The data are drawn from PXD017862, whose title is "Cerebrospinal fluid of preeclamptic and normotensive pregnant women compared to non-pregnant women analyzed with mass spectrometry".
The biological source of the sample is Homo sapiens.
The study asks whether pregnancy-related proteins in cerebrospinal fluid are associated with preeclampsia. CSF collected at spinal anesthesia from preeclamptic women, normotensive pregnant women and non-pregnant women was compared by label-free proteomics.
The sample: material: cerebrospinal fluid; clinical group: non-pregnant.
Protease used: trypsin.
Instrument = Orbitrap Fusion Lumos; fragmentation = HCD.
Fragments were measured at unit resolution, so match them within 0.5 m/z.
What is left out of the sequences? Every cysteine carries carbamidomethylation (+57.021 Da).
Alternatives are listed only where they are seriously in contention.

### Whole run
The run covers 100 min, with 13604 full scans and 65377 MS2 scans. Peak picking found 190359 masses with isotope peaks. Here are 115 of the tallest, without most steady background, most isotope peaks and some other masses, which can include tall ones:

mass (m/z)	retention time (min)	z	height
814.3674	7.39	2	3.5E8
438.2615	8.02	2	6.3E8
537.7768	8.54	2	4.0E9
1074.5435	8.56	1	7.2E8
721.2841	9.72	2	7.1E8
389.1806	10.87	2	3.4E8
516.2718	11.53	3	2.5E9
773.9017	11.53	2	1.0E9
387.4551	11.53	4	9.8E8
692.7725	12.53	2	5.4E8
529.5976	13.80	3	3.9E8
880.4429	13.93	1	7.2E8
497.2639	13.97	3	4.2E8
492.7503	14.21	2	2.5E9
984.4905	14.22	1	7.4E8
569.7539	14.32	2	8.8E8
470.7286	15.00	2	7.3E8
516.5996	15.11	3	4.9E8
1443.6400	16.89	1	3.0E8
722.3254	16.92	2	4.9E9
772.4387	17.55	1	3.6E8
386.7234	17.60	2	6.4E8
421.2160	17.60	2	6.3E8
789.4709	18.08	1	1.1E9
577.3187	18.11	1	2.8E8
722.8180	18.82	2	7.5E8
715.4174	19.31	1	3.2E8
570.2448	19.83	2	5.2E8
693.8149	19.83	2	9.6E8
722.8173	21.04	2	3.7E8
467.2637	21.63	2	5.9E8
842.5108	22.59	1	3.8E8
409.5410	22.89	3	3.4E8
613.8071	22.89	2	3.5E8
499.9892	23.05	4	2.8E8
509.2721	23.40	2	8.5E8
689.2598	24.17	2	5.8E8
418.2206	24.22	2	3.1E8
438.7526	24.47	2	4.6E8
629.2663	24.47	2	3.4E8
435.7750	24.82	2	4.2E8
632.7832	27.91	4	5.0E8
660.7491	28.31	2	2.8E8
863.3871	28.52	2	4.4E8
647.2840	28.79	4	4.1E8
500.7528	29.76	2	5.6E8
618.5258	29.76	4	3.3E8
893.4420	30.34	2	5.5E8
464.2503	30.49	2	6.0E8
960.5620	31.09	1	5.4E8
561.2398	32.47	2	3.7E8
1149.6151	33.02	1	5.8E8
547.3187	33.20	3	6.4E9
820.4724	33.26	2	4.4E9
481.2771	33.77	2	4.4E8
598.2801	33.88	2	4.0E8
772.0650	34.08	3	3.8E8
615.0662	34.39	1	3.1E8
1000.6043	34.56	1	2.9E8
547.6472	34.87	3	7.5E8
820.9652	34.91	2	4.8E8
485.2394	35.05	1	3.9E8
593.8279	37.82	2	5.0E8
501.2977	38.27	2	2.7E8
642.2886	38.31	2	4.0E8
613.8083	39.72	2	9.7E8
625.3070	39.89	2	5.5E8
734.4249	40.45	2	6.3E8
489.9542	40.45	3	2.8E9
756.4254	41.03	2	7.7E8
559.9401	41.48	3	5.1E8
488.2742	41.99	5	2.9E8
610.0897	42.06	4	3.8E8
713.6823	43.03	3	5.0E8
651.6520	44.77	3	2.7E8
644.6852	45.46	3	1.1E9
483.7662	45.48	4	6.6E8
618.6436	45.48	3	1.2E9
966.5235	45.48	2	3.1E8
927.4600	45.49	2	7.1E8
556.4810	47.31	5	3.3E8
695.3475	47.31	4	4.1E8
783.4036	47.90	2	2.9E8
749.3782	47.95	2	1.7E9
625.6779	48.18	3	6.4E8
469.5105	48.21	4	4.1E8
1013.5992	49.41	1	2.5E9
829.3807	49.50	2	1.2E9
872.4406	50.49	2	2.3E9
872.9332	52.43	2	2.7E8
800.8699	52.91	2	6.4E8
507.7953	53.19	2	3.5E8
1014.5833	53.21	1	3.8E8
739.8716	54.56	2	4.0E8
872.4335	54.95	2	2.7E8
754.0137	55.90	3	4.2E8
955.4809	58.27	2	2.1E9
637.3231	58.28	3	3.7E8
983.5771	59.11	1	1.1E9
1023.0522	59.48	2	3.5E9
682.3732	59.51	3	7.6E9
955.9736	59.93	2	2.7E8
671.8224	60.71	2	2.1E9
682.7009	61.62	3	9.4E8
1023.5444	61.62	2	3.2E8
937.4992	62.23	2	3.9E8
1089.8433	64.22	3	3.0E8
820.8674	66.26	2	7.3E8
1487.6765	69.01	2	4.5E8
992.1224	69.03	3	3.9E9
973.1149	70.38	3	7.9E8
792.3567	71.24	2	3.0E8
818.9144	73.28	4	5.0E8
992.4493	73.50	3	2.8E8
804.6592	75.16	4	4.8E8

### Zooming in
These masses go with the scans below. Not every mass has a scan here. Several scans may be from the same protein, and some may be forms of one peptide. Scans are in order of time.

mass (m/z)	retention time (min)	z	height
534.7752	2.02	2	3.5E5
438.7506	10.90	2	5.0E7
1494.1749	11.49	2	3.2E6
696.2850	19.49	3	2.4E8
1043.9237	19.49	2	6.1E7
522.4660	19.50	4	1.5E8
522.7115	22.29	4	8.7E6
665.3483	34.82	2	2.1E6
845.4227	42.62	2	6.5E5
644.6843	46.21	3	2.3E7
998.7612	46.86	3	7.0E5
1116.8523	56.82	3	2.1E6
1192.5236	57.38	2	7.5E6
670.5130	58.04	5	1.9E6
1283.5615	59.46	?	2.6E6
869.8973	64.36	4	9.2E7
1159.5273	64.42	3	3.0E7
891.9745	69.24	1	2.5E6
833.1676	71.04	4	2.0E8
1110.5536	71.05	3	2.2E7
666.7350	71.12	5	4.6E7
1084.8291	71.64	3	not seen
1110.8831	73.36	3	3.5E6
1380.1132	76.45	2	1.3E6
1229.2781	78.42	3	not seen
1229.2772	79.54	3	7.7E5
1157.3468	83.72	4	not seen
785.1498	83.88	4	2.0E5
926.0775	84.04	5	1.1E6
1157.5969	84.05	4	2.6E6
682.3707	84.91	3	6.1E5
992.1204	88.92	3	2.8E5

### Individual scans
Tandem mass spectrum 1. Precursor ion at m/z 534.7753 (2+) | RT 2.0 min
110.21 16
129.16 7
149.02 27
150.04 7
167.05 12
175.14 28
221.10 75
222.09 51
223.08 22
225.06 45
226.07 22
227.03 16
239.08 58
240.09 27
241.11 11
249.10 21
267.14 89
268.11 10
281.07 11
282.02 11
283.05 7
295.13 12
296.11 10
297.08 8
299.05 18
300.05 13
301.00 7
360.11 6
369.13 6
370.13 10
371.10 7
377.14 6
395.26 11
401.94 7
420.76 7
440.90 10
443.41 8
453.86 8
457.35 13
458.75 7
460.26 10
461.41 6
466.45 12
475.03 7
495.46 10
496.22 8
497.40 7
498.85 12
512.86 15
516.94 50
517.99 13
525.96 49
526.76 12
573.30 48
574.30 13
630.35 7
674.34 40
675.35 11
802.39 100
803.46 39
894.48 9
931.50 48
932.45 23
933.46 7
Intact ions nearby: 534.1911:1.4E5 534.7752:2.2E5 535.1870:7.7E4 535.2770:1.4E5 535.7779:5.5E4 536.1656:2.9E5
Likeliest peptide: HEKTPVSDR (99%)
From: Albumin (ALB, P02768)
Assignments: y1 at 175.14; a2 at 239.08; b2-18 at 249.10; b2 at 267.14; y3-17 at 360.11; b3 at 395.26; y7^2 at 401.94; y8^2 at 466.45; b4 at 496.22; prec-18^2 at 525.96; y5 at 573.30; y5 isotope at 574.30; y6 at 674.34; y7 at 802.39; y7 isotope at 803.46; b8 at 894.48; y8 at 931.50; y8 isotope at 932.45

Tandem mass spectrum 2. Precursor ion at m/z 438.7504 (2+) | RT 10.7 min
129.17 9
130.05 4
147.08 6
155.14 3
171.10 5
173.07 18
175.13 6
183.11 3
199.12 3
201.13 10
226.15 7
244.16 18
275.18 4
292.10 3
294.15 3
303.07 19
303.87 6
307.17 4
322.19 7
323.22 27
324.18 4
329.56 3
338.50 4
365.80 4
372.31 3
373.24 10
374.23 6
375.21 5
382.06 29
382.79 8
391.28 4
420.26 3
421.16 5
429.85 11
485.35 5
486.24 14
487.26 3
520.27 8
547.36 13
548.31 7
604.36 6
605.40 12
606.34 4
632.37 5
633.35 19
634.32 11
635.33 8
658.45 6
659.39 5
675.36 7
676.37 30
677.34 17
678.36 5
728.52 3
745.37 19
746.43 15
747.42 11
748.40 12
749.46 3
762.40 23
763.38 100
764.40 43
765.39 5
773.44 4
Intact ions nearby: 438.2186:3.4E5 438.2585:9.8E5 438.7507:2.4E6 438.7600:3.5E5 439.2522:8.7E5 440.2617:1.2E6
Likeliest peptide: LSQ[+0.9840]RFPK (80%); LSQR[+0.9840]FPK (10%)
These differ only in where the modification sits.
From: Albumin (ALB, P02768)
Assignments (top candidate): y1-18 at 129.17; y1 at 147.08; a2 at 173.07; b2-18 at 183.11; b2 at 201.13; y2-18 at 226.15; y2 at 244.16; y3-18 at 373.24; y3 at 391.28; prec-18^2 at 429.85; b4 at 486.24; b4 isotope at 487.26; y4 at 547.36; b5 at 633.35; y5 at 676.37; y5 isotope at 677.34; y6-18 at 745.37; y6 at 763.38; y6 isotope at 764.40

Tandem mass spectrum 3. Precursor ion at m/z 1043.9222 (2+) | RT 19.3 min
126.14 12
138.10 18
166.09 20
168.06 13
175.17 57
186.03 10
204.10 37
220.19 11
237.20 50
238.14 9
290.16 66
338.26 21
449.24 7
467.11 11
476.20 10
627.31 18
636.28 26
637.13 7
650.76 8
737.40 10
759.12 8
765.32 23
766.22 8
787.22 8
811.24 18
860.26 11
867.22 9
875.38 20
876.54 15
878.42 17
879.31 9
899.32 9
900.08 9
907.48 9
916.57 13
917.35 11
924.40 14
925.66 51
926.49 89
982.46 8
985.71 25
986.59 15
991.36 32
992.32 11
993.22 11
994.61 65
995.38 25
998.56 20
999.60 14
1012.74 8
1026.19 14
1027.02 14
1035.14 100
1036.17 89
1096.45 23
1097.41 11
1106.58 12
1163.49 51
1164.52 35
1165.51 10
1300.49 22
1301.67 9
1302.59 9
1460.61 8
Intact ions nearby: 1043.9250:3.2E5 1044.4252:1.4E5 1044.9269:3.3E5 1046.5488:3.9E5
Likeliest peptide: VHTECCHGDLLECADDR (99%)
From: Albumin (ALB, P02768)
Assignments: y1 at 175.17; b2-17 at 220.19; b2 at 237.20; y2 at 290.16; b3 at 338.26; b4-18 at 449.24; y4 at 476.20; b5 at 627.31; y5 at 636.28; y5 isotope at 637.13; y11^2 at 650.76; y6 at 765.32; y6 isotope at 766.22; b6 at 787.22; y14^2 at 875.38; y7 at 878.42; y7 isotope at 879.31; b7 at 924.40; y15^2 at 925.66; y8 at 991.36; y8 isotope at 992.32; y16^2 at 994.61; prec-18^2 at 1035.14; b9 at 1096.45; b9 isotope at 1097.41; y9 at 1106.58; y10 at 1163.49; y10 isotope at 1164.52; y11 at 1300.49; y11 isotope at 1301.67; y12 at 1460.61

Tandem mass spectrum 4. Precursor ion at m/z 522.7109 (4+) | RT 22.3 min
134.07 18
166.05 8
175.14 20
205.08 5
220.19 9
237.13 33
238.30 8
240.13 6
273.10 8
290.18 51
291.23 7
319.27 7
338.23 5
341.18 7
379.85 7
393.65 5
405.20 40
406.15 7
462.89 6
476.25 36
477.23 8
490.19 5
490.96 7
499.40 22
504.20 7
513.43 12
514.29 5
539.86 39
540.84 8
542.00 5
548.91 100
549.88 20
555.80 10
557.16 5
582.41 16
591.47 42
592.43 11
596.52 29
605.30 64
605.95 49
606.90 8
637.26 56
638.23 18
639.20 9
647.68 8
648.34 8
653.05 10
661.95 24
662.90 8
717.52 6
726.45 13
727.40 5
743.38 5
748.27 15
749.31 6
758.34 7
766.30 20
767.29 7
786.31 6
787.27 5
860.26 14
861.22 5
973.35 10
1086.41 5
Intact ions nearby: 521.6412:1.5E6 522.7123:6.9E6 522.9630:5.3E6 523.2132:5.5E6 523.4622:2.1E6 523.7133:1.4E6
Likeliest peptide: no confident match

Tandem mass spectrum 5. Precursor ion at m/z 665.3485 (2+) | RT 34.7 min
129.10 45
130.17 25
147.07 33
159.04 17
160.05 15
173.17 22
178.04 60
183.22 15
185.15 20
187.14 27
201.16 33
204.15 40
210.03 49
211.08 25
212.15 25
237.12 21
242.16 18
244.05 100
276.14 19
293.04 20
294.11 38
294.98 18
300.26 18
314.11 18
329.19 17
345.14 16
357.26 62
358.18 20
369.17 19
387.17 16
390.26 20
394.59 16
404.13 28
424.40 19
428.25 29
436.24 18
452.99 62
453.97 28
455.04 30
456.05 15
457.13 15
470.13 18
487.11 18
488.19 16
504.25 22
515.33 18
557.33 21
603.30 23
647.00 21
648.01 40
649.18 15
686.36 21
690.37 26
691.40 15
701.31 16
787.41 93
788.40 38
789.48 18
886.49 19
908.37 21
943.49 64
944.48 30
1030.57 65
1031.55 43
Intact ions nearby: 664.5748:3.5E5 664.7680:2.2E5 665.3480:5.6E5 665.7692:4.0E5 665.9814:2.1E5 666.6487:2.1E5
Likeliest peptide: EAVQEERQRGK (99%)
From: Retinoic acid receptor RXR-beta (RXRB, P28702) (or a close relative)
Assignments: y1-18 at 129.10; y1 at 147.07; a2 at 173.17; y2-17 at 187.14; b2 at 201.16; y2 at 204.15; b3 at 300.26; b4 at 428.25; b5 at 557.33; b6 at 686.36; y8 at 1030.57; y8 isotope at 1031.55

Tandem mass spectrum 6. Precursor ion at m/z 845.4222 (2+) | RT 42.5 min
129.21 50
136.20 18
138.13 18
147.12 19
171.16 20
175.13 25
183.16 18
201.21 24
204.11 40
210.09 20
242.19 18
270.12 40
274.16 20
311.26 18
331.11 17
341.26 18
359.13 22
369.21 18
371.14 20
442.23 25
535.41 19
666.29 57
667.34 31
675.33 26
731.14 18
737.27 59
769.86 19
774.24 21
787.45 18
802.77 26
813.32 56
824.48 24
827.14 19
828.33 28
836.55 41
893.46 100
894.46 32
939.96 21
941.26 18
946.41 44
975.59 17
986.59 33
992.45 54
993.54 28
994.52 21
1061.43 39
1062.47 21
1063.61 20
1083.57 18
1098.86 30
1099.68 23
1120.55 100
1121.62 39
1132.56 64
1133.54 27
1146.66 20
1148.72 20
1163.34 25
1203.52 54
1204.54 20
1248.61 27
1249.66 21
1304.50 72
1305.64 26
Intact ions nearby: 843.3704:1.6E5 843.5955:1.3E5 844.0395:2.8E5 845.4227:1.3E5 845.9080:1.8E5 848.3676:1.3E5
Likeliest peptide: GLAEAQGAVGVAPFCSR (99%)
From: Neurexin-2 (NRXN2, Q9P2S2)
Assignments: b2 at 171.16; y1 at 175.13; b3 at 242.19; b4 at 371.14; b5 at 442.23; y5 at 666.29; y5 isotope at 667.34; y6 at 737.27; prec-18^2 at 836.55; y8 at 893.46; y8 isotope at 894.46; y9 at 992.45; y9 isotope at 993.54; y11 at 1120.55; y12 at 1248.61; y12 isotope at 1249.66

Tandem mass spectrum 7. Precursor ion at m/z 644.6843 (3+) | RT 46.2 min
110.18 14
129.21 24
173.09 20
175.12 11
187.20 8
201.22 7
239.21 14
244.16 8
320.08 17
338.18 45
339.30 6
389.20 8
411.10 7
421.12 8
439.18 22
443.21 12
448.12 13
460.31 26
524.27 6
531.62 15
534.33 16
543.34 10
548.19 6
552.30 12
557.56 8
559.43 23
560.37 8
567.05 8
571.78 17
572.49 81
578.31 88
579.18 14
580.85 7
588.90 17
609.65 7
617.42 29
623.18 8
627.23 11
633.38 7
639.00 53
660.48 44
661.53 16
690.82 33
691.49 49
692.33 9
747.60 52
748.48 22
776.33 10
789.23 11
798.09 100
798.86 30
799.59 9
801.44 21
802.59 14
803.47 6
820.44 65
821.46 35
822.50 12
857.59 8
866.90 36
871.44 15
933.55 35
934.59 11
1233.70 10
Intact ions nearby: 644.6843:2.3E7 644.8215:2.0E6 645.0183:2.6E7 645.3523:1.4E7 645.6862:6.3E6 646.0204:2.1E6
Likeliest peptide: SLHTLFGDKLCTVATLR (99%)
From: Albumin (ALB, P02768)
Assignments: imm. H at 110.18; a2 at 173.09; y1 at 175.12; b2 at 201.22; b3 at 338.18; y3 at 389.20; b4 at 439.18; y4-17 at 443.21; y4 at 460.31; a5 at 524.27; y9^2 at 531.62; b5-18 at 534.33; b5 at 552.30; y5 at 559.43; y5 isotope at 560.37; y15^3 at 578.31; y10^2 at 588.90; y11^2 at 617.42; prec-18^3 at 639.00; y6 at 660.48; y6 isotope at 661.53; y12^2 at 690.82; y13^2 at 747.60; y14^2 at 798.09; y7 at 820.44; y7 isotope at 821.46; y15-18^2 at 857.59; y15^2 at 866.90; b8 at 871.44; y8 at 933.55; y8 isotope at 934.59; y11 at 1233.70

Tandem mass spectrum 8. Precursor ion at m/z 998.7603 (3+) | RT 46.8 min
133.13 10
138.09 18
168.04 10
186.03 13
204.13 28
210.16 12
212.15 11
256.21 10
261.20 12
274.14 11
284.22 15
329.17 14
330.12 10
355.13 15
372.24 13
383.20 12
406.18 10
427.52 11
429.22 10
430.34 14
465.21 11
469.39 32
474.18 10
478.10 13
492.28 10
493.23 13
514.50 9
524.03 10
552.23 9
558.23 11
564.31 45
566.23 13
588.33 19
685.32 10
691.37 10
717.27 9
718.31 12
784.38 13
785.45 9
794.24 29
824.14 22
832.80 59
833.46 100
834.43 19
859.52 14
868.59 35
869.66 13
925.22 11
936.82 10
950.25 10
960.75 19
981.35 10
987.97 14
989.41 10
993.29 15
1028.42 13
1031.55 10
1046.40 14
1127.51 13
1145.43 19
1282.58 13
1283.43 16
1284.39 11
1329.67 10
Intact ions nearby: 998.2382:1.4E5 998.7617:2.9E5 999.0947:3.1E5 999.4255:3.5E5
Likeliest peptide: NPCAN[+0.9840]GGLCTVLAPGEVGCDCSHTGFGGK isolated at M+1 (90%)
From: Neurexin-2 (NRXN2, Q9P2S2)
Assignments: y2-18 at 186.03; y2 at 204.13; b2 at 212.15; y3 at 261.20; b3-17 at 355.13; b3 at 372.24; y5 at 465.21; b5 at 558.23; y6 at 566.23; y7-18 at 685.32; y13^2 at 691.37; y15^2 at 784.38; y16^2 at 832.80; y17^2 at 868.59; y18^2 at 925.22; y9 at 950.25; y28^3 at 960.75; b10-18 at 1028.42; b10 at 1046.40; b11-18 at 1127.51; b11 at 1145.43; y12 at 1282.58; b13 at 1329.67

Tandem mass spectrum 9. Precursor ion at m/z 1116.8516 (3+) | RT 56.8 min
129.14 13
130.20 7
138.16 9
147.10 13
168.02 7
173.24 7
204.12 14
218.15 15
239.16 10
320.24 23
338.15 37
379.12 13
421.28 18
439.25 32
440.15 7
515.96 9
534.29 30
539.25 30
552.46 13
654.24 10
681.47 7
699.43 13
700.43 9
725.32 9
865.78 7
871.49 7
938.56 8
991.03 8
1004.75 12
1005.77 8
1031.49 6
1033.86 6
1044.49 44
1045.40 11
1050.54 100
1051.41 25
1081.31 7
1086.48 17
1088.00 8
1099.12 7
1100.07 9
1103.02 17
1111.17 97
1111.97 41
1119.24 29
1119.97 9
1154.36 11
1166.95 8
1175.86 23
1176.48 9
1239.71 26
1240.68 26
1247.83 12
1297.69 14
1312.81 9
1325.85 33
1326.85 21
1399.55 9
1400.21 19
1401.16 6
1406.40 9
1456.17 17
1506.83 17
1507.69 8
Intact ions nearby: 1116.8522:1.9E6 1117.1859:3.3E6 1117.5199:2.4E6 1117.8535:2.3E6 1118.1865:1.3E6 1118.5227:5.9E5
Likeliest peptide: no peptide assigned

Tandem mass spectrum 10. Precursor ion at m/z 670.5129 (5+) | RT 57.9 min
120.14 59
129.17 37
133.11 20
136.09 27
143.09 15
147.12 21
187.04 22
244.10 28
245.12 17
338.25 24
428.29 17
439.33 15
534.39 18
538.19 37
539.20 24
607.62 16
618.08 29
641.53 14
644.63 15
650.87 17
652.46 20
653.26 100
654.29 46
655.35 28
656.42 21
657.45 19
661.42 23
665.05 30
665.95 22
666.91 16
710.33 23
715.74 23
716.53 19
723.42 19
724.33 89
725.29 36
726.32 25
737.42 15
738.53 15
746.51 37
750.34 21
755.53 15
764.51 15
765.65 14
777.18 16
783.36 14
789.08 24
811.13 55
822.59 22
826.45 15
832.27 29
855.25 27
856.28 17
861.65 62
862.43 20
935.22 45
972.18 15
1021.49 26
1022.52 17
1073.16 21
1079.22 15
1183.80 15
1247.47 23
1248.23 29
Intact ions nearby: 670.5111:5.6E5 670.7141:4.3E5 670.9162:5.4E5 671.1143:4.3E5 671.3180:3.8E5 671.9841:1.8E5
Likeliest peptide: SLHTLFGDKLCTVATLR[+0.9840]ETYGEMADCCAK (35%); none of these (65%)
From: Albumin (ALB, P02768), if the peptide is right
Assignments: imm. F at 120.14; y1-18 at 129.17; imm. Y at 136.09; y1 at 147.12; b3 at 338.25; y7^2 at 428.29; b4 at 439.33; b5-18 at 534.39; y4 at 538.19; y5 at 653.26; y5 isotope at 654.29; y6 at 724.33; y6 isotope at 725.29; y19^3 at 746.51; y7 at 855.25; y7 isotope at 856.28; b19^2 at 1073.16

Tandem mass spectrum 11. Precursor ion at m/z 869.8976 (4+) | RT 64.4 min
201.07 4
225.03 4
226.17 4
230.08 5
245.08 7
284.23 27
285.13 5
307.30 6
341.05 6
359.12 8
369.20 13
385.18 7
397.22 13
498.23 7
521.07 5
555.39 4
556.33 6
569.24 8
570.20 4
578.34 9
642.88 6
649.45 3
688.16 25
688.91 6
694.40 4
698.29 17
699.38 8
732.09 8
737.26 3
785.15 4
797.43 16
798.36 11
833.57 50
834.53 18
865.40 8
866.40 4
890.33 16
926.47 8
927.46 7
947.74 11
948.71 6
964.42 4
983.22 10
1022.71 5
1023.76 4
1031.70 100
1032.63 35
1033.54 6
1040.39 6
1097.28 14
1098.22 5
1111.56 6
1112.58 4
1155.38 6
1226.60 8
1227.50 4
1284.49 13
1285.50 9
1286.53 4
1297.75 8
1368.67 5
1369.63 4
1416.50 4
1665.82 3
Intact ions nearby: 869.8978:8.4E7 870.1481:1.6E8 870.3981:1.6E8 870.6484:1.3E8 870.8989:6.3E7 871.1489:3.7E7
Likeliest peptide: SHCIAEVENDEMPADLPSLAADFVESKDVCK (99%)
From: Albumin (ALB, P02768)
Assignments: b2 at 225.03; y2 at 307.30; b3 at 385.18; b4 at 498.23; b5 at 569.24; b5 isotope at 570.20; b10^2 at 578.34; b11^2 at 642.88; y19^3 at 688.16; b6 at 698.29; b6 isotope at 699.38; b7 at 797.43; y15^2 at 833.57; y7 at 865.40; y7 isotope at 866.40; y16^2 at 890.33; b8 at 926.47; y17^2 at 947.74; y8 at 964.42; y18^2 at 983.22; y19-18^2 at 1022.71; y19^2 at 1031.70; b9 at 1040.39; y20^2 at 1097.28; y9 at 1111.56; y9 isotope at 1112.58; b10 at 1155.38; y10 at 1226.60; y10 isotope at 1227.50; b11 at 1284.49; b11 isotope at 1285.50; y11 or b24-18^2 at 1297.75; y12 at 1368.67; y12 isotope at 1369.63

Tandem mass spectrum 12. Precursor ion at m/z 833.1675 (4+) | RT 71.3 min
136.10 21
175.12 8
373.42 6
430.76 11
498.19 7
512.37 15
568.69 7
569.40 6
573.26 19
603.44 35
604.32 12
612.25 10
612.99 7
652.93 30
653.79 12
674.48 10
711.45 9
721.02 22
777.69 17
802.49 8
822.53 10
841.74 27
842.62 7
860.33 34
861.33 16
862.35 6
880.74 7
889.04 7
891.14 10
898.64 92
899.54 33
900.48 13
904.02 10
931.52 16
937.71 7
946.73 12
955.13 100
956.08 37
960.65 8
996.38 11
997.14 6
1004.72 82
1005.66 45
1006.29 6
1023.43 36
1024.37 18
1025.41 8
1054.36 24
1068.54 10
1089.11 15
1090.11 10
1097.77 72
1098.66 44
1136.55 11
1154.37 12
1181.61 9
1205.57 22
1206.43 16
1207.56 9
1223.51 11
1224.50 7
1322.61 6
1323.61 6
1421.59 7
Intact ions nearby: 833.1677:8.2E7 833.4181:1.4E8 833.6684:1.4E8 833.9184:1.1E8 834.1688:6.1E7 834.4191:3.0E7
Relative to scan 1, the neutral mass is about 2261.10 Da heavier. Recurring here: that scan's y1, y5, y6, y7 and y8.
Likeliest peptide: RMPCAEDYLSVVLNQLCVLHEKTPVSDR (99%)
From: Albumin (ALB, P02768)
Assignments: imm. Y at 136.10; y1 at 175.12; b6^2 at 373.42; b7^2 at 430.76; b8^2 at 512.37; b9^2 at 568.69; y5 at 573.26; b10^2 at 612.25; y6 at 674.48; b12^2 at 711.45; y12^2 at 721.02; y13^2 at 777.69; y7 at 802.49; y14^2 at 841.74; b7 at 860.33; b7 isotope at 861.33; b15^2 at 889.04; y15^2 at 898.64; y8 at 931.52; y16^2 at 955.13; y17^2 at 1004.72; b8-17 at 1006.29; b8 at 1023.43; b8 isotope at 1024.37; y18^2 at 1054.36; y9 at 1068.54; y19^2 at 1097.77; b9 at 1136.55; y20^2 at 1154.37; y10 at 1181.61; b10-18 at 1205.57; b10-18 isotope at 1206.43; b10 at 1223.51; b10 isotope at 1224.50; b11 at 1322.61; b11 isotope at 1323.61; b12 at 1421.59

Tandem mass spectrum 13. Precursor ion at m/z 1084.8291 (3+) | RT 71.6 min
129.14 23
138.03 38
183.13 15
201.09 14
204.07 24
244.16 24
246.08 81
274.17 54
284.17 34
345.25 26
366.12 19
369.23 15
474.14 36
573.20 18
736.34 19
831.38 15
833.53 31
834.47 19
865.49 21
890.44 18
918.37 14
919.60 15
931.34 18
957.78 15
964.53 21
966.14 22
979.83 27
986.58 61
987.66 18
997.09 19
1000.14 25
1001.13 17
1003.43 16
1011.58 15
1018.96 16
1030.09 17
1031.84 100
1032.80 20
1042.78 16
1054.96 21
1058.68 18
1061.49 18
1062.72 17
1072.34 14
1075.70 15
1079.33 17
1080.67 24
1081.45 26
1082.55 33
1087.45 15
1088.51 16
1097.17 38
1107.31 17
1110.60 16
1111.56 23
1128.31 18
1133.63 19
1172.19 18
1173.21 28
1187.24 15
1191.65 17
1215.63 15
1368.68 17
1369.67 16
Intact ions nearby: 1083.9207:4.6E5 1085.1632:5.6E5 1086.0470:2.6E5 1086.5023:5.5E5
Compared with scan 11, the neutral mass is about 224.10 Da lighter. Recurring here: that scan's y7, y8, y9, y12, y15^2, y16^2 and y20^2. Shifted by that mass: scan 11's b4 to 274.17 (b2 here), b5 to 345.25 (b3 here), b6 to 474.14 (b4 here), b7 to 573.20 (b5 here), b10 to 931.34 (b8 here).
Likeliest peptide: CIAEVENDEMPADLPSLAADFVESKDVCK (99%)
From: Albumin (ALB, P02768)
Assignments: y1-18 at 129.14; a2 at 246.08; b2 at 274.17; b3 at 345.25; b4 at 474.14; b5 at 573.20; y6 at 736.34; y15^2 at 833.53; y7 at 865.49; y16^2 at 890.44; b8 at 931.34; y8 at 964.53; y19^2 or y28^3 at 1031.84; y20^2 at 1097.17; y9 at 1111.56; b10 at 1191.65; y12 at 1368.68; y12 isotope at 1369.67

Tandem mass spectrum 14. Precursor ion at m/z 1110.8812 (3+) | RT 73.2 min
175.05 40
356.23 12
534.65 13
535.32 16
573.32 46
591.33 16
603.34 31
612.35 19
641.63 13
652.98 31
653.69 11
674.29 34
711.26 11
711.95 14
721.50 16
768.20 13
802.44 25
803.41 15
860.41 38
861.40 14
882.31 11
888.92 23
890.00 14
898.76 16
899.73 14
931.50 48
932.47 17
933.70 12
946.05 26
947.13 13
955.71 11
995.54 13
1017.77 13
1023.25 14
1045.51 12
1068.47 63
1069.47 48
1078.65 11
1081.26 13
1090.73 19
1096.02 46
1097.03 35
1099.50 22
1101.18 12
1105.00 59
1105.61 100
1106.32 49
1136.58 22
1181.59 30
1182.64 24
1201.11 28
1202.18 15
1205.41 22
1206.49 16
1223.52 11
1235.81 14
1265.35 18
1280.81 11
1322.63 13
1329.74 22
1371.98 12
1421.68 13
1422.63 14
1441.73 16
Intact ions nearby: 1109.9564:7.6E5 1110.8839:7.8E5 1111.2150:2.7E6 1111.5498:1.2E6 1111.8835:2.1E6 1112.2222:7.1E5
Against scan 12, the neutral mass is about 0.98 Da heavier. The peaks in common include scan 12's y1, y5, y6, y7, y8, y9, y10 and y15^2.
Likeliest peptide: RMPCAEDYLSVVLNQ[+0.9840]LCVLHEKTPVSDR (55%); RMPCAEDYLSVVLN[+0.9840]QLCVLHEKTPVSDR (35%)
These differ only in where the modification sits.
From: Albumin (ALB, P02768)
Assignments (top candidate): y1 at 175.05; y5 at 573.32; y10^2 at 591.33; b10^2 at 612.35; y6 at 674.29; b12^2 at 711.26; b13^2 at 768.20; y7 at 802.44; y7 isotope at 803.41; b7 at 860.41; b7 isotope at 861.40; y15^2 at 898.76; y8 at 931.50; y8 isotope at 932.47; b16^2 at 946.05; y16^2 at 955.71; b8 at 1023.25; y9 at 1068.47; y9 isotope at 1069.47; prec-18^3 at 1105.00; b9 at 1136.58; y10 at 1181.59; y10 isotope at 1182.64; b10-18 at 1205.41; b10-18 isotope at 1206.49; b10 at 1223.52; b21^2 at 1265.35; y11 at 1280.81; b11 at 1322.63; b12 at 1421.68; y12-18 at 1422.63

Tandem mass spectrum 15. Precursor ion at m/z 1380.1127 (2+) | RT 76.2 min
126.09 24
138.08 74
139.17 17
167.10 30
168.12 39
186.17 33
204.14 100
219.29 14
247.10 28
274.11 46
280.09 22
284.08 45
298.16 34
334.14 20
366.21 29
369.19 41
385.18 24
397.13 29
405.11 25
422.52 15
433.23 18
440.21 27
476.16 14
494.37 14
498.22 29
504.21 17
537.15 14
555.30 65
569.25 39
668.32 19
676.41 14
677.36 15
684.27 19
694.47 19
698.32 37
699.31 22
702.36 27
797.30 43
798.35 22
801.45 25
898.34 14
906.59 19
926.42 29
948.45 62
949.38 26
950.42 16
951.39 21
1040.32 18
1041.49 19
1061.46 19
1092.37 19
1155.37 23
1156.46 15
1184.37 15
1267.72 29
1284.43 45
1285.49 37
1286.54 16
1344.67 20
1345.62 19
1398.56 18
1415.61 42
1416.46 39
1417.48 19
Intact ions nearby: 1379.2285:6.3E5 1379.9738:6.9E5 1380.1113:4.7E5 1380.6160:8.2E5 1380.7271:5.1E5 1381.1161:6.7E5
Against scan 11, this peptide measures about 717.35 Da lighter. The peaks in common include scan 11's b4, b5, b6, b7, b8, b9, b10 and b11. Shifted by that mass: scan 11's y8 to 247.10 (y2 here).
Likeliest peptide: SHCIAEVENDEMPADLPSLAADFVE (99%)
From: Albumin (ALB, P02768)
Assignments: y2 at 247.10; b3 at 385.18; b4 at 498.22; b5 at 569.25; b6 at 698.32; b6 isotope at 699.31; b7 at 797.30; b7 isotope at 798.35; a8 at 898.34; b16^2 at 906.59; b8 at 926.42; y9 at 948.45; y9 isotope at 949.38; b9 at 1040.32; y10 at 1061.46; b10 at 1155.37; b10 isotope at 1156.46; b11 at 1284.43; b11 isotope at 1285.49; y13 at 1344.67; y13 isotope at 1345.62; b12-17 at 1398.56; b12 at 1415.61; b12 isotope at 1416.46

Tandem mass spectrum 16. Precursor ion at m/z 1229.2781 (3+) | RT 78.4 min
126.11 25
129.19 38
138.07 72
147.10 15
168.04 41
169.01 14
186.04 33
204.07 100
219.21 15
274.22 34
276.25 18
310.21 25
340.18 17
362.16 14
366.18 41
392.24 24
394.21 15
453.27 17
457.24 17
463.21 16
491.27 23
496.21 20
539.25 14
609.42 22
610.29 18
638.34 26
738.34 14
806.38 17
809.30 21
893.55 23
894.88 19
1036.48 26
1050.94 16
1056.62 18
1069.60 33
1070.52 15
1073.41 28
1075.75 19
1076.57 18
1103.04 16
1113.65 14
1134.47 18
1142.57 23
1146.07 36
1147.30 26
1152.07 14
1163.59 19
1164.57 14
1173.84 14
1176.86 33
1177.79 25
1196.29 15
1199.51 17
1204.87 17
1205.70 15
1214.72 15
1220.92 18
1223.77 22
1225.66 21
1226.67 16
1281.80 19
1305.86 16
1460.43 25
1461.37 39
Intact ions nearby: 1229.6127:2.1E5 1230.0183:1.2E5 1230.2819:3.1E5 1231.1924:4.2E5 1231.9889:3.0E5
Likeliest peptide: VFDEFKPLVEEPQNLIKQNCELFEQ[+0.9840]LGEYK isolated at M+1 (80%); VFDEFKPLVEEPQNLIKQ[+0.9840]NCELFEQLGEYK isolated at M+1 (10%)
From: Albumin (ALB, P02768)
Assignments (top candidate): y1-18 at 129.19; y1 at 147.10; a2 at 219.21; y2 at 310.21; b3 at 362.16; b4 at 491.27; y4 at 496.21; y5 at 609.42; b5 at 638.34; y6 at 738.34; b15^2 at 893.55; b9 at 1075.75; y19^2 at 1176.86; y29^3 at 1196.29; y21^2 at 1305.86; y24^2 at 1460.43

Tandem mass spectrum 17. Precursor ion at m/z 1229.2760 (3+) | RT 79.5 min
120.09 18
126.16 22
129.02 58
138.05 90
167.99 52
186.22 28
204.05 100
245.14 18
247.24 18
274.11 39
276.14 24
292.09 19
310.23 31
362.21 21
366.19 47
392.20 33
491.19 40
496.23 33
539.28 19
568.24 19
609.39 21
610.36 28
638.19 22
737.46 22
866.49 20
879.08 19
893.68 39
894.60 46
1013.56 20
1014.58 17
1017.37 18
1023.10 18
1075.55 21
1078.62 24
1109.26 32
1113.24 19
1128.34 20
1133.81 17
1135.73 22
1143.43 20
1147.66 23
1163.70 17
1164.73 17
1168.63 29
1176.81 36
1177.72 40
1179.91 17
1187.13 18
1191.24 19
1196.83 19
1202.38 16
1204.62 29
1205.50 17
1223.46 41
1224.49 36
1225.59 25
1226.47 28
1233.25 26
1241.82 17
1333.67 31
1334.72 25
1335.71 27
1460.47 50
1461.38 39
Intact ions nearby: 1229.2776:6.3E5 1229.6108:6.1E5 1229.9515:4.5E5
Likeliest peptide: VFDEFKPLVEEPQNLIKQN[+0.9840]CELFEQLGEYK isolated at M+1 (40%); VFDEFKPLVEEPQNLIKQ[+0.9840]NCELFEQLGEYK isolated at M+1 (30%); VFDEFKPLVEEPQNLIKQ[+0.9840]N[+0.9840]CELFEQLGEYK (5%); none of these (25%)
The 1 Da shift has two readings: isotope or deamidation.
From: Albumin (ALB, P02768), if the peptide is right
Assignments (top candidate): imm. F at 120.09; y1-18 at 129.02; b2 at 247.24; y2-18 at 292.09; y2 at 310.23; b3 at 362.21; b4 at 491.19; y4 at 496.23; y5 at 609.39; b5 at 638.19; y6 at 737.46; y7 at 866.49; b15^2 at 893.68; y8 at 1013.56; b9 at 1075.55; y18^2 at 1128.34; b19^2 at 1135.73; y19^2 at 1176.81; b10 at 1204.62; b10 isotope at 1205.50; b11 at 1333.67; b11 isotope at 1334.72; y24^2 at 1460.47

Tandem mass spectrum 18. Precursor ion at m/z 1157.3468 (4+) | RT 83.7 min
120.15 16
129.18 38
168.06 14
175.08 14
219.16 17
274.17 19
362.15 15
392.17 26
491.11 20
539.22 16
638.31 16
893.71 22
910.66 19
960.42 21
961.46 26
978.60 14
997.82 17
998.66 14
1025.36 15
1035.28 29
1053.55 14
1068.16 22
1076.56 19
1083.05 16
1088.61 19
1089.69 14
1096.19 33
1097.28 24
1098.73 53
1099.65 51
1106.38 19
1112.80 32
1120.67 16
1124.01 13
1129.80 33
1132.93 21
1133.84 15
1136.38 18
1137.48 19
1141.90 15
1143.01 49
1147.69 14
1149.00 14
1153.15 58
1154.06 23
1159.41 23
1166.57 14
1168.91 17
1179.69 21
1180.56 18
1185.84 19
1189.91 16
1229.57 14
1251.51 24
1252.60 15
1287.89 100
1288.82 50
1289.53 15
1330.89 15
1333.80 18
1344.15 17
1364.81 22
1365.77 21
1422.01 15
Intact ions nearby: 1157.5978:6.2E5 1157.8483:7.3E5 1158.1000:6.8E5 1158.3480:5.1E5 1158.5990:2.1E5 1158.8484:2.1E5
Likeliest peptide: VFDEFKPLVEEPQNLIKQNCELFEQLGEYKFQ[+0.9840]NALLVR (40%); VFDEFKPLVEEPQNLIKQNCELFEQLGEYKFQN[+0.9840]ALLVR (25%); VFDEFKPLVEEPQNLIKQNCELFEQ[+0.9840]LGEYKFQNALLVR (20%); none of these (15%)
These differ only in where the modification sits.
From: Albumin (ALB, P02768), if the peptide is right
Assignments (top candidate): imm. F at 120.15; y1 at 175.08; a2 at 219.16; y2 at 274.17; b3 at 362.15; b4 at 491.11; b5 at 638.31; b15^2 at 893.71; y8 at 961.46; y16^2 at 978.60; y17^2 at 1035.28; y27^3 at 1098.73; y28^3 at 1141.90; prec-18^4 at 1153.15; y19^2 at 1179.69; y32^3 at 1287.89; b11 at 1333.80; y22^2 or y11-17 at 1364.81

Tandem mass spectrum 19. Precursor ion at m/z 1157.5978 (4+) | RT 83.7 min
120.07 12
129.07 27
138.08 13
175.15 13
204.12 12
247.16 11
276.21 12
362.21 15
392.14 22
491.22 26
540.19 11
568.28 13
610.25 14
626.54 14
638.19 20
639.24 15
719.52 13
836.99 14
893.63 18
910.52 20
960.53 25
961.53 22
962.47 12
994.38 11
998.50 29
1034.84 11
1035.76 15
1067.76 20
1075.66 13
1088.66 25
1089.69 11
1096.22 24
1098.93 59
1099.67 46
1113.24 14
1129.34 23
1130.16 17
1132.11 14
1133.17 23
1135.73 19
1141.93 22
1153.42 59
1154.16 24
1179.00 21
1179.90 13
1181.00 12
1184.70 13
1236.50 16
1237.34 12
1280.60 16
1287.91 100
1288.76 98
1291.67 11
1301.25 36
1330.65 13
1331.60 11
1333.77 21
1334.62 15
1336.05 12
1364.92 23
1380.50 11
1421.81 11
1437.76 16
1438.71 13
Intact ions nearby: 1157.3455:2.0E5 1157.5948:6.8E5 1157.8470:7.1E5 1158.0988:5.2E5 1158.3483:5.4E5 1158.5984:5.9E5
Likeliest peptide: VFDEFKPLVEEPQNLIKQN[+0.9840]CELFEQLGEYKFQNALLVR isolated at M+1 (70%); VFDEFKPLVEEPQNLIKQ[+0.9840]N[+0.9840]CELFEQLGEYKFQNALLVR (5%); VFDEFKPLVEEPQNLIKQ[+0.9840]NCELFEQLGEYKFQNALLVR isolated at M+1 (5%); none of these (20%)
The 1 Da shift has two readings: isotope or deamidation.
From: Albumin (ALB, P02768)
Assignments (top candidate): imm. F at 120.07; y1 at 175.15; b2 at 247.16; b3 at 362.21; b4 at 491.22; a5 at 610.25; y10^2 at 626.54; b5 at 638.19; y12^2 at 719.52; b14^2 at 836.99; b15^2 at 893.63; y8 at 960.53; b9 at 1075.66; y9 at 1088.66; y9 isotope at 1089.69; y27^3 at 1098.93; b19^2 at 1135.73; y28^3 at 1141.93; y29^3 at 1184.70; y20^2 at 1236.50; b21^2 at 1280.60; y32^3 at 1287.91; y21-18^2 at 1291.67; y33^3 at 1330.65; b11 at 1333.77; b11 isotope at 1334.62; y22^2 at 1364.92; y12 at 1437.76; y12 isotope at 1438.71

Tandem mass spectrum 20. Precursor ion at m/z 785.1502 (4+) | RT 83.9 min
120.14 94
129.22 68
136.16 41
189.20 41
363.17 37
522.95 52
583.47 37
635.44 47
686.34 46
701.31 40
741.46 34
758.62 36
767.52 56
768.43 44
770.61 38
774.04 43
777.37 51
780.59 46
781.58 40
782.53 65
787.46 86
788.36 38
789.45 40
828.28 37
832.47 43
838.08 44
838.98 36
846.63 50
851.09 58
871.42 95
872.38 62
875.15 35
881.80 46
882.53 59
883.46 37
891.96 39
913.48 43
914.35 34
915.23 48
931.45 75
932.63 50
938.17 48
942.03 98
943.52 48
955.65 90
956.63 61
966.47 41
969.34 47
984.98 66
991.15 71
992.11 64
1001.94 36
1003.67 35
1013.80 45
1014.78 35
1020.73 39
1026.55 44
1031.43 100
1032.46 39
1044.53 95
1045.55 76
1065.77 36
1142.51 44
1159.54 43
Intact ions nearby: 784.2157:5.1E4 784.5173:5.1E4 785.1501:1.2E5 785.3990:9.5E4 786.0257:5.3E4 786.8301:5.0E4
Likeliest peptide: EENFKALVLIAFAQYLQQCPFEDHVK (99%)
From: Albumin (ALB, P02768)
Assignments: imm. F at 120.14; imm. Y at 136.16; b9^2 at 522.95; b7 at 832.47; y13^2 at 846.63; y7 at 871.42; y7 isotope at 872.38; y14^2 at 881.80; b8 at 931.45; b8 isotope at 932.63; y15^2 at 955.65; y16^2 at 991.15; y8 at 1031.43; y8 isotope at 1032.46; b9 at 1044.53; b9 isotope at 1045.55; y9 at 1159.54

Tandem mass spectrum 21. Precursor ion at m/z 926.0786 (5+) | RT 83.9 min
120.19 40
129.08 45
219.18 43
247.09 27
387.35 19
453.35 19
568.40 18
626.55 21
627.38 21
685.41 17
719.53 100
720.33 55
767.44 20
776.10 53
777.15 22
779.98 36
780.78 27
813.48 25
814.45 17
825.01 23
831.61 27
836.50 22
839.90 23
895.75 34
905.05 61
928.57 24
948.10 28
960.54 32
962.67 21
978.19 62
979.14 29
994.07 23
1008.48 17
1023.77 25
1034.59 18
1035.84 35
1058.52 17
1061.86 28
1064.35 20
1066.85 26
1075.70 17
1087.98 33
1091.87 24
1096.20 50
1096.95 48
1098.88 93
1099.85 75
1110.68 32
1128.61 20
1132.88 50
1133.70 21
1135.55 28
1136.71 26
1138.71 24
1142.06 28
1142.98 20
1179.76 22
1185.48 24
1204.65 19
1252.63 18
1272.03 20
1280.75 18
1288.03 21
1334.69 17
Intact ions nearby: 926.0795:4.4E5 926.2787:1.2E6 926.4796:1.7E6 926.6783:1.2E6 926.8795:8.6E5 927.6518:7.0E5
Likeliest peptide: VFDEFKPLVEEPQNLIKQ[+0.9840]NCELFEQLGEYKFQNALLVR (20%); VFDEFKPLVEEPQNLIKQN[+0.9840]CELFEQLGEYKFQNALLVR (15%); VFDEFKPLVEEPQNLIKQNCELFEQLGEYKFQNALLVR isolated at M+1 (15%); VFDEFKPLVEEPQN[+0.9840]LIKQNCELFEQLGEYKFQNALLVR (15%); none of these (35%)
From: Albumin (ALB, P02768), if the peptide is right
Assignments (top candidate): imm. F at 120.19; a2 at 219.18; b2 at 247.09; y3 at 387.35; y10^2 at 626.55; y6 at 685.41; y12^2 at 719.53; y13^2 at 776.10; b13^2 at 779.98; y7 at 813.48; y7 isotope at 814.45; y14^2 at 839.90; y23^3 at 948.10; y8 at 960.54; y16^2 at 978.19; y25^3 at 1023.77; y17^2 at 1034.59; b9-17 at 1058.52; b9 at 1075.70; y27^3 at 1098.88; b19^2 at 1135.55; b10 at 1204.65; y32^3 at 1288.03

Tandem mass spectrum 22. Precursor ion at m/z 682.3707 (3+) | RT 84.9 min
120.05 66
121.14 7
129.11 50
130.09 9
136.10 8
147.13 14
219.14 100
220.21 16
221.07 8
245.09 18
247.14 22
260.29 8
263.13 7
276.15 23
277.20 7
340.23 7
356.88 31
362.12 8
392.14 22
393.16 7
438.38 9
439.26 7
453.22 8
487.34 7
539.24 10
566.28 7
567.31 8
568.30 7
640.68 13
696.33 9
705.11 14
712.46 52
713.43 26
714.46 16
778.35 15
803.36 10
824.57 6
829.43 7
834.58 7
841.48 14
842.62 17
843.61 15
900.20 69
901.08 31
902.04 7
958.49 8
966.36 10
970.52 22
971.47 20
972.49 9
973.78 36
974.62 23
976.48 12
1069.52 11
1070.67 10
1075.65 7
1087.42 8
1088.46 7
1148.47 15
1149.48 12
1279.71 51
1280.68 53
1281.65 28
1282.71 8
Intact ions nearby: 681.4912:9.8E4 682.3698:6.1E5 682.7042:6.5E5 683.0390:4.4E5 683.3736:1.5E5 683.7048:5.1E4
Likeliest peptide: VFDEFKPLVEEPQNLIK (99%)
From: Albumin (ALB, P02768)
Assignments: imm. F at 120.05; y1-18 at 129.11; y1 at 147.13; a2 at 219.14; b2 at 247.14; y2 at 260.29; y6^2 at 356.88; b3 at 362.12; y4 at 487.34; y11^2 at 640.68; y6 at 712.46; y6 isotope at 713.43; y13^2 at 778.35; y7-17 at 824.57; y7 at 841.48; y14^2 at 842.62; y15^2 at 900.20; b8-18 at 958.49; y8 at 970.52; y16^2 at 973.78; b8 at 976.48; y9 at 1069.52; y9 isotope at 1070.67; b9 at 1075.65; y11 at 1279.71

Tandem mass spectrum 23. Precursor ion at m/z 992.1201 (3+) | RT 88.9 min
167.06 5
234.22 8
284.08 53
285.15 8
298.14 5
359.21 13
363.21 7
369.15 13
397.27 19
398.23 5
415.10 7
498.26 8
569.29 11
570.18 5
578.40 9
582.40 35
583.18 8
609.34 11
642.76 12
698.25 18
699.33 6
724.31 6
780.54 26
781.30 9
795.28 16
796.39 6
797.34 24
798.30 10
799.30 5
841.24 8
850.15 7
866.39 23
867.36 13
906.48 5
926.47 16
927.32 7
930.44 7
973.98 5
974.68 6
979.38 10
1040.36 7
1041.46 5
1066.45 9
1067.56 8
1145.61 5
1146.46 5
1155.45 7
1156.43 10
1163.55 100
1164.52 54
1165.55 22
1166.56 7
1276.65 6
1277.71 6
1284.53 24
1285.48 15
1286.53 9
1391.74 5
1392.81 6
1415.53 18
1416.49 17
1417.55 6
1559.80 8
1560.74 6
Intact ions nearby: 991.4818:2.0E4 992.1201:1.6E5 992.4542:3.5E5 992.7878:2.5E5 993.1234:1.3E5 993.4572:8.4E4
Against scan 15, this peptide measures about 215.13 Da heavier. Recurring here: scan 15's b6, b7, b8, b9, b10, b11, b12 and b16^2. Shifted by that mass: that scan's y9 to 1163.55 (y11 here), y10 to 1276.65 (y12 here), y13 to 1559.80 (y15 here).
Likeliest peptide: SHCIAEVENDEMPADLPSLAADFVESK (99%)
From: Albumin (ALB, P02768)
Assignments: y2 at 234.22; y3 at 363.21; b4 at 498.26; b5 at 569.29; b5 isotope at 570.18; b10^2 at 578.40; y11^2 at 582.40; y5 at 609.34; b11^2 at 642.76; b6 at 698.25; b6 isotope at 699.33; y6 at 724.31; y15^2 at 780.54; y7 at 795.28; y7 isotope at 796.39; b7 at 797.34; b7 isotope at 798.30; b15-18^2 or b15-17^2 at 841.24; y8 at 866.39; y8 isotope at 867.36; b16^2 at 906.48; b8 at 926.47; b8 isotope at 927.32; y9 at 979.38; b9 at 1040.36; b9 isotope at 1041.46; y10 at 1066.45; y11-18 at 1145.61; b10 at 1155.45; y11 at 1163.55; y11 isotope at 1164.52; y12 at 1276.65; y12 isotope at 1277.71; b11 at 1284.53; b11 isotope at 1285.48; y13 at 1391.74; b12 at 1415.53; b12 isotope at 1416.49; y15 at 1559.80; y15 isotope at 1560.74

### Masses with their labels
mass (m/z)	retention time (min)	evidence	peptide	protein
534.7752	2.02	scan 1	HEKTPVSDR	ALB
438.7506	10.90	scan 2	LSQ[+0.9840]RFPK (site uncertain)	ALB
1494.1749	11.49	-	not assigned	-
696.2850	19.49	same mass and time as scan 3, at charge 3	VHTECCHGDLLECADDR	ALB
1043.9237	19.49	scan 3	VHTECCHGDLLECADDR	ALB
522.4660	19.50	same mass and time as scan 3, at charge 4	VHTECCHGDLLECADDR	ALB
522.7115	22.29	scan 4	not assigned	-
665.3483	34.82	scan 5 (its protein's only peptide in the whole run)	EAVQEERQRGK	RXRB (or a close relative) (rests on one peptide)
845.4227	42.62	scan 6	GLAEAQGAVGVAPFCSR	NRXN2
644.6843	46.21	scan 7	SLHTLFGDKLCTVATLR	ALB
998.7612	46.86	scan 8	NPCAN[+0.9840]GGLCTVLAPGEVGCDCSHTGFGGK isolated at M+1	NRXN2
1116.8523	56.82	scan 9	not assigned	-
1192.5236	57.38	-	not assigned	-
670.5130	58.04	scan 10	SLHTLFGDKLCTVATLR[+0.9840]ETYGEMADCCAK (only a guess)	ALB, if the peptide is right
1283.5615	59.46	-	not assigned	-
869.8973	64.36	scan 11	SHCIAEVENDEMPADLPSLAADFVESKDVCK	ALB
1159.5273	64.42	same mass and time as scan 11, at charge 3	SHCIAEVENDEMPADLPSLAADFVESKDVCK	ALB
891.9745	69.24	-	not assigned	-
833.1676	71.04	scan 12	RMPCAEDYLSVVLNQLCVLHEKTPVSDR	ALB
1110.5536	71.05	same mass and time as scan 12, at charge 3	RMPCAEDYLSVVLNQLCVLHEKTPVSDR	ALB
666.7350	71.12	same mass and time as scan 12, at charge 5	RMPCAEDYLSVVLNQLCVLHEKTPVSDR	ALB
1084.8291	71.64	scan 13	CIAEVENDEMPADLPSLAADFVESKDVCK	ALB
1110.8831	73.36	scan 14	RMPCAEDYLSVVLNQ[+0.9840]LCVLHEKTPVSDR (site uncertain)	ALB
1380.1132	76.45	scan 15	SHCIAEVENDEMPADLPSLAADFVE	ALB
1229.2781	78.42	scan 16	VFDEFKPLVEEPQNLIKQNCELFEQ[+0.9840]LGEYK isolated at M+1 (uncertain)	ALB
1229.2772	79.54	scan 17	VFDEFKPLVEEPQNLIKQN[+0.9840]CELFEQLGEYK isolated at M+1 (only a guess)	ALB, if the peptide is right
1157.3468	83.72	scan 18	VFDEFKPLVEEPQNLIKQNCELFEQLGEYKFQ[+0.9840]NALLVR (only a guess)	ALB, if the peptide is right
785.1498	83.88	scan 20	EENFKALVLIAFAQYLQQCPFEDHVK	ALB
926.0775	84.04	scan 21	VFDEFKPLVEEPQNLIKQ[+0.9840]NCELFEQLGEYKFQNALLVR (only a guess)	ALB, if the peptide is right
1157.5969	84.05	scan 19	VFDEFKPLVEEPQNLIKQN[+0.9840]CELFEQLGEYKFQNALLVR isolated at M+1 (uncertain)	ALB
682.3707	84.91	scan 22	VFDEFKPLVEEPQNLIK	ALB
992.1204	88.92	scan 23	SHCIAEVENDEMPADLPSLAADFVESK	ALB

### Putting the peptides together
- Scans 1, 2, 3, 7, 11, 12, 13, 14, 15, 16, 19, 20, 22 and 23: 13 peptides of Albumin (ALB, P02768). These scans cover residues 40-65, 89-105, 243-249, 265-281, 311-341, 397-434 and 469-496 of its 609 residues. Scans 10, 17, 18 and 21 may belong here too.
- Scans 6 and 8: 2 peptides of Neurexin-2 (NRXN2, Q9P2S2). These scans cover residues 211-239 and 672-688 of its 1712 residues.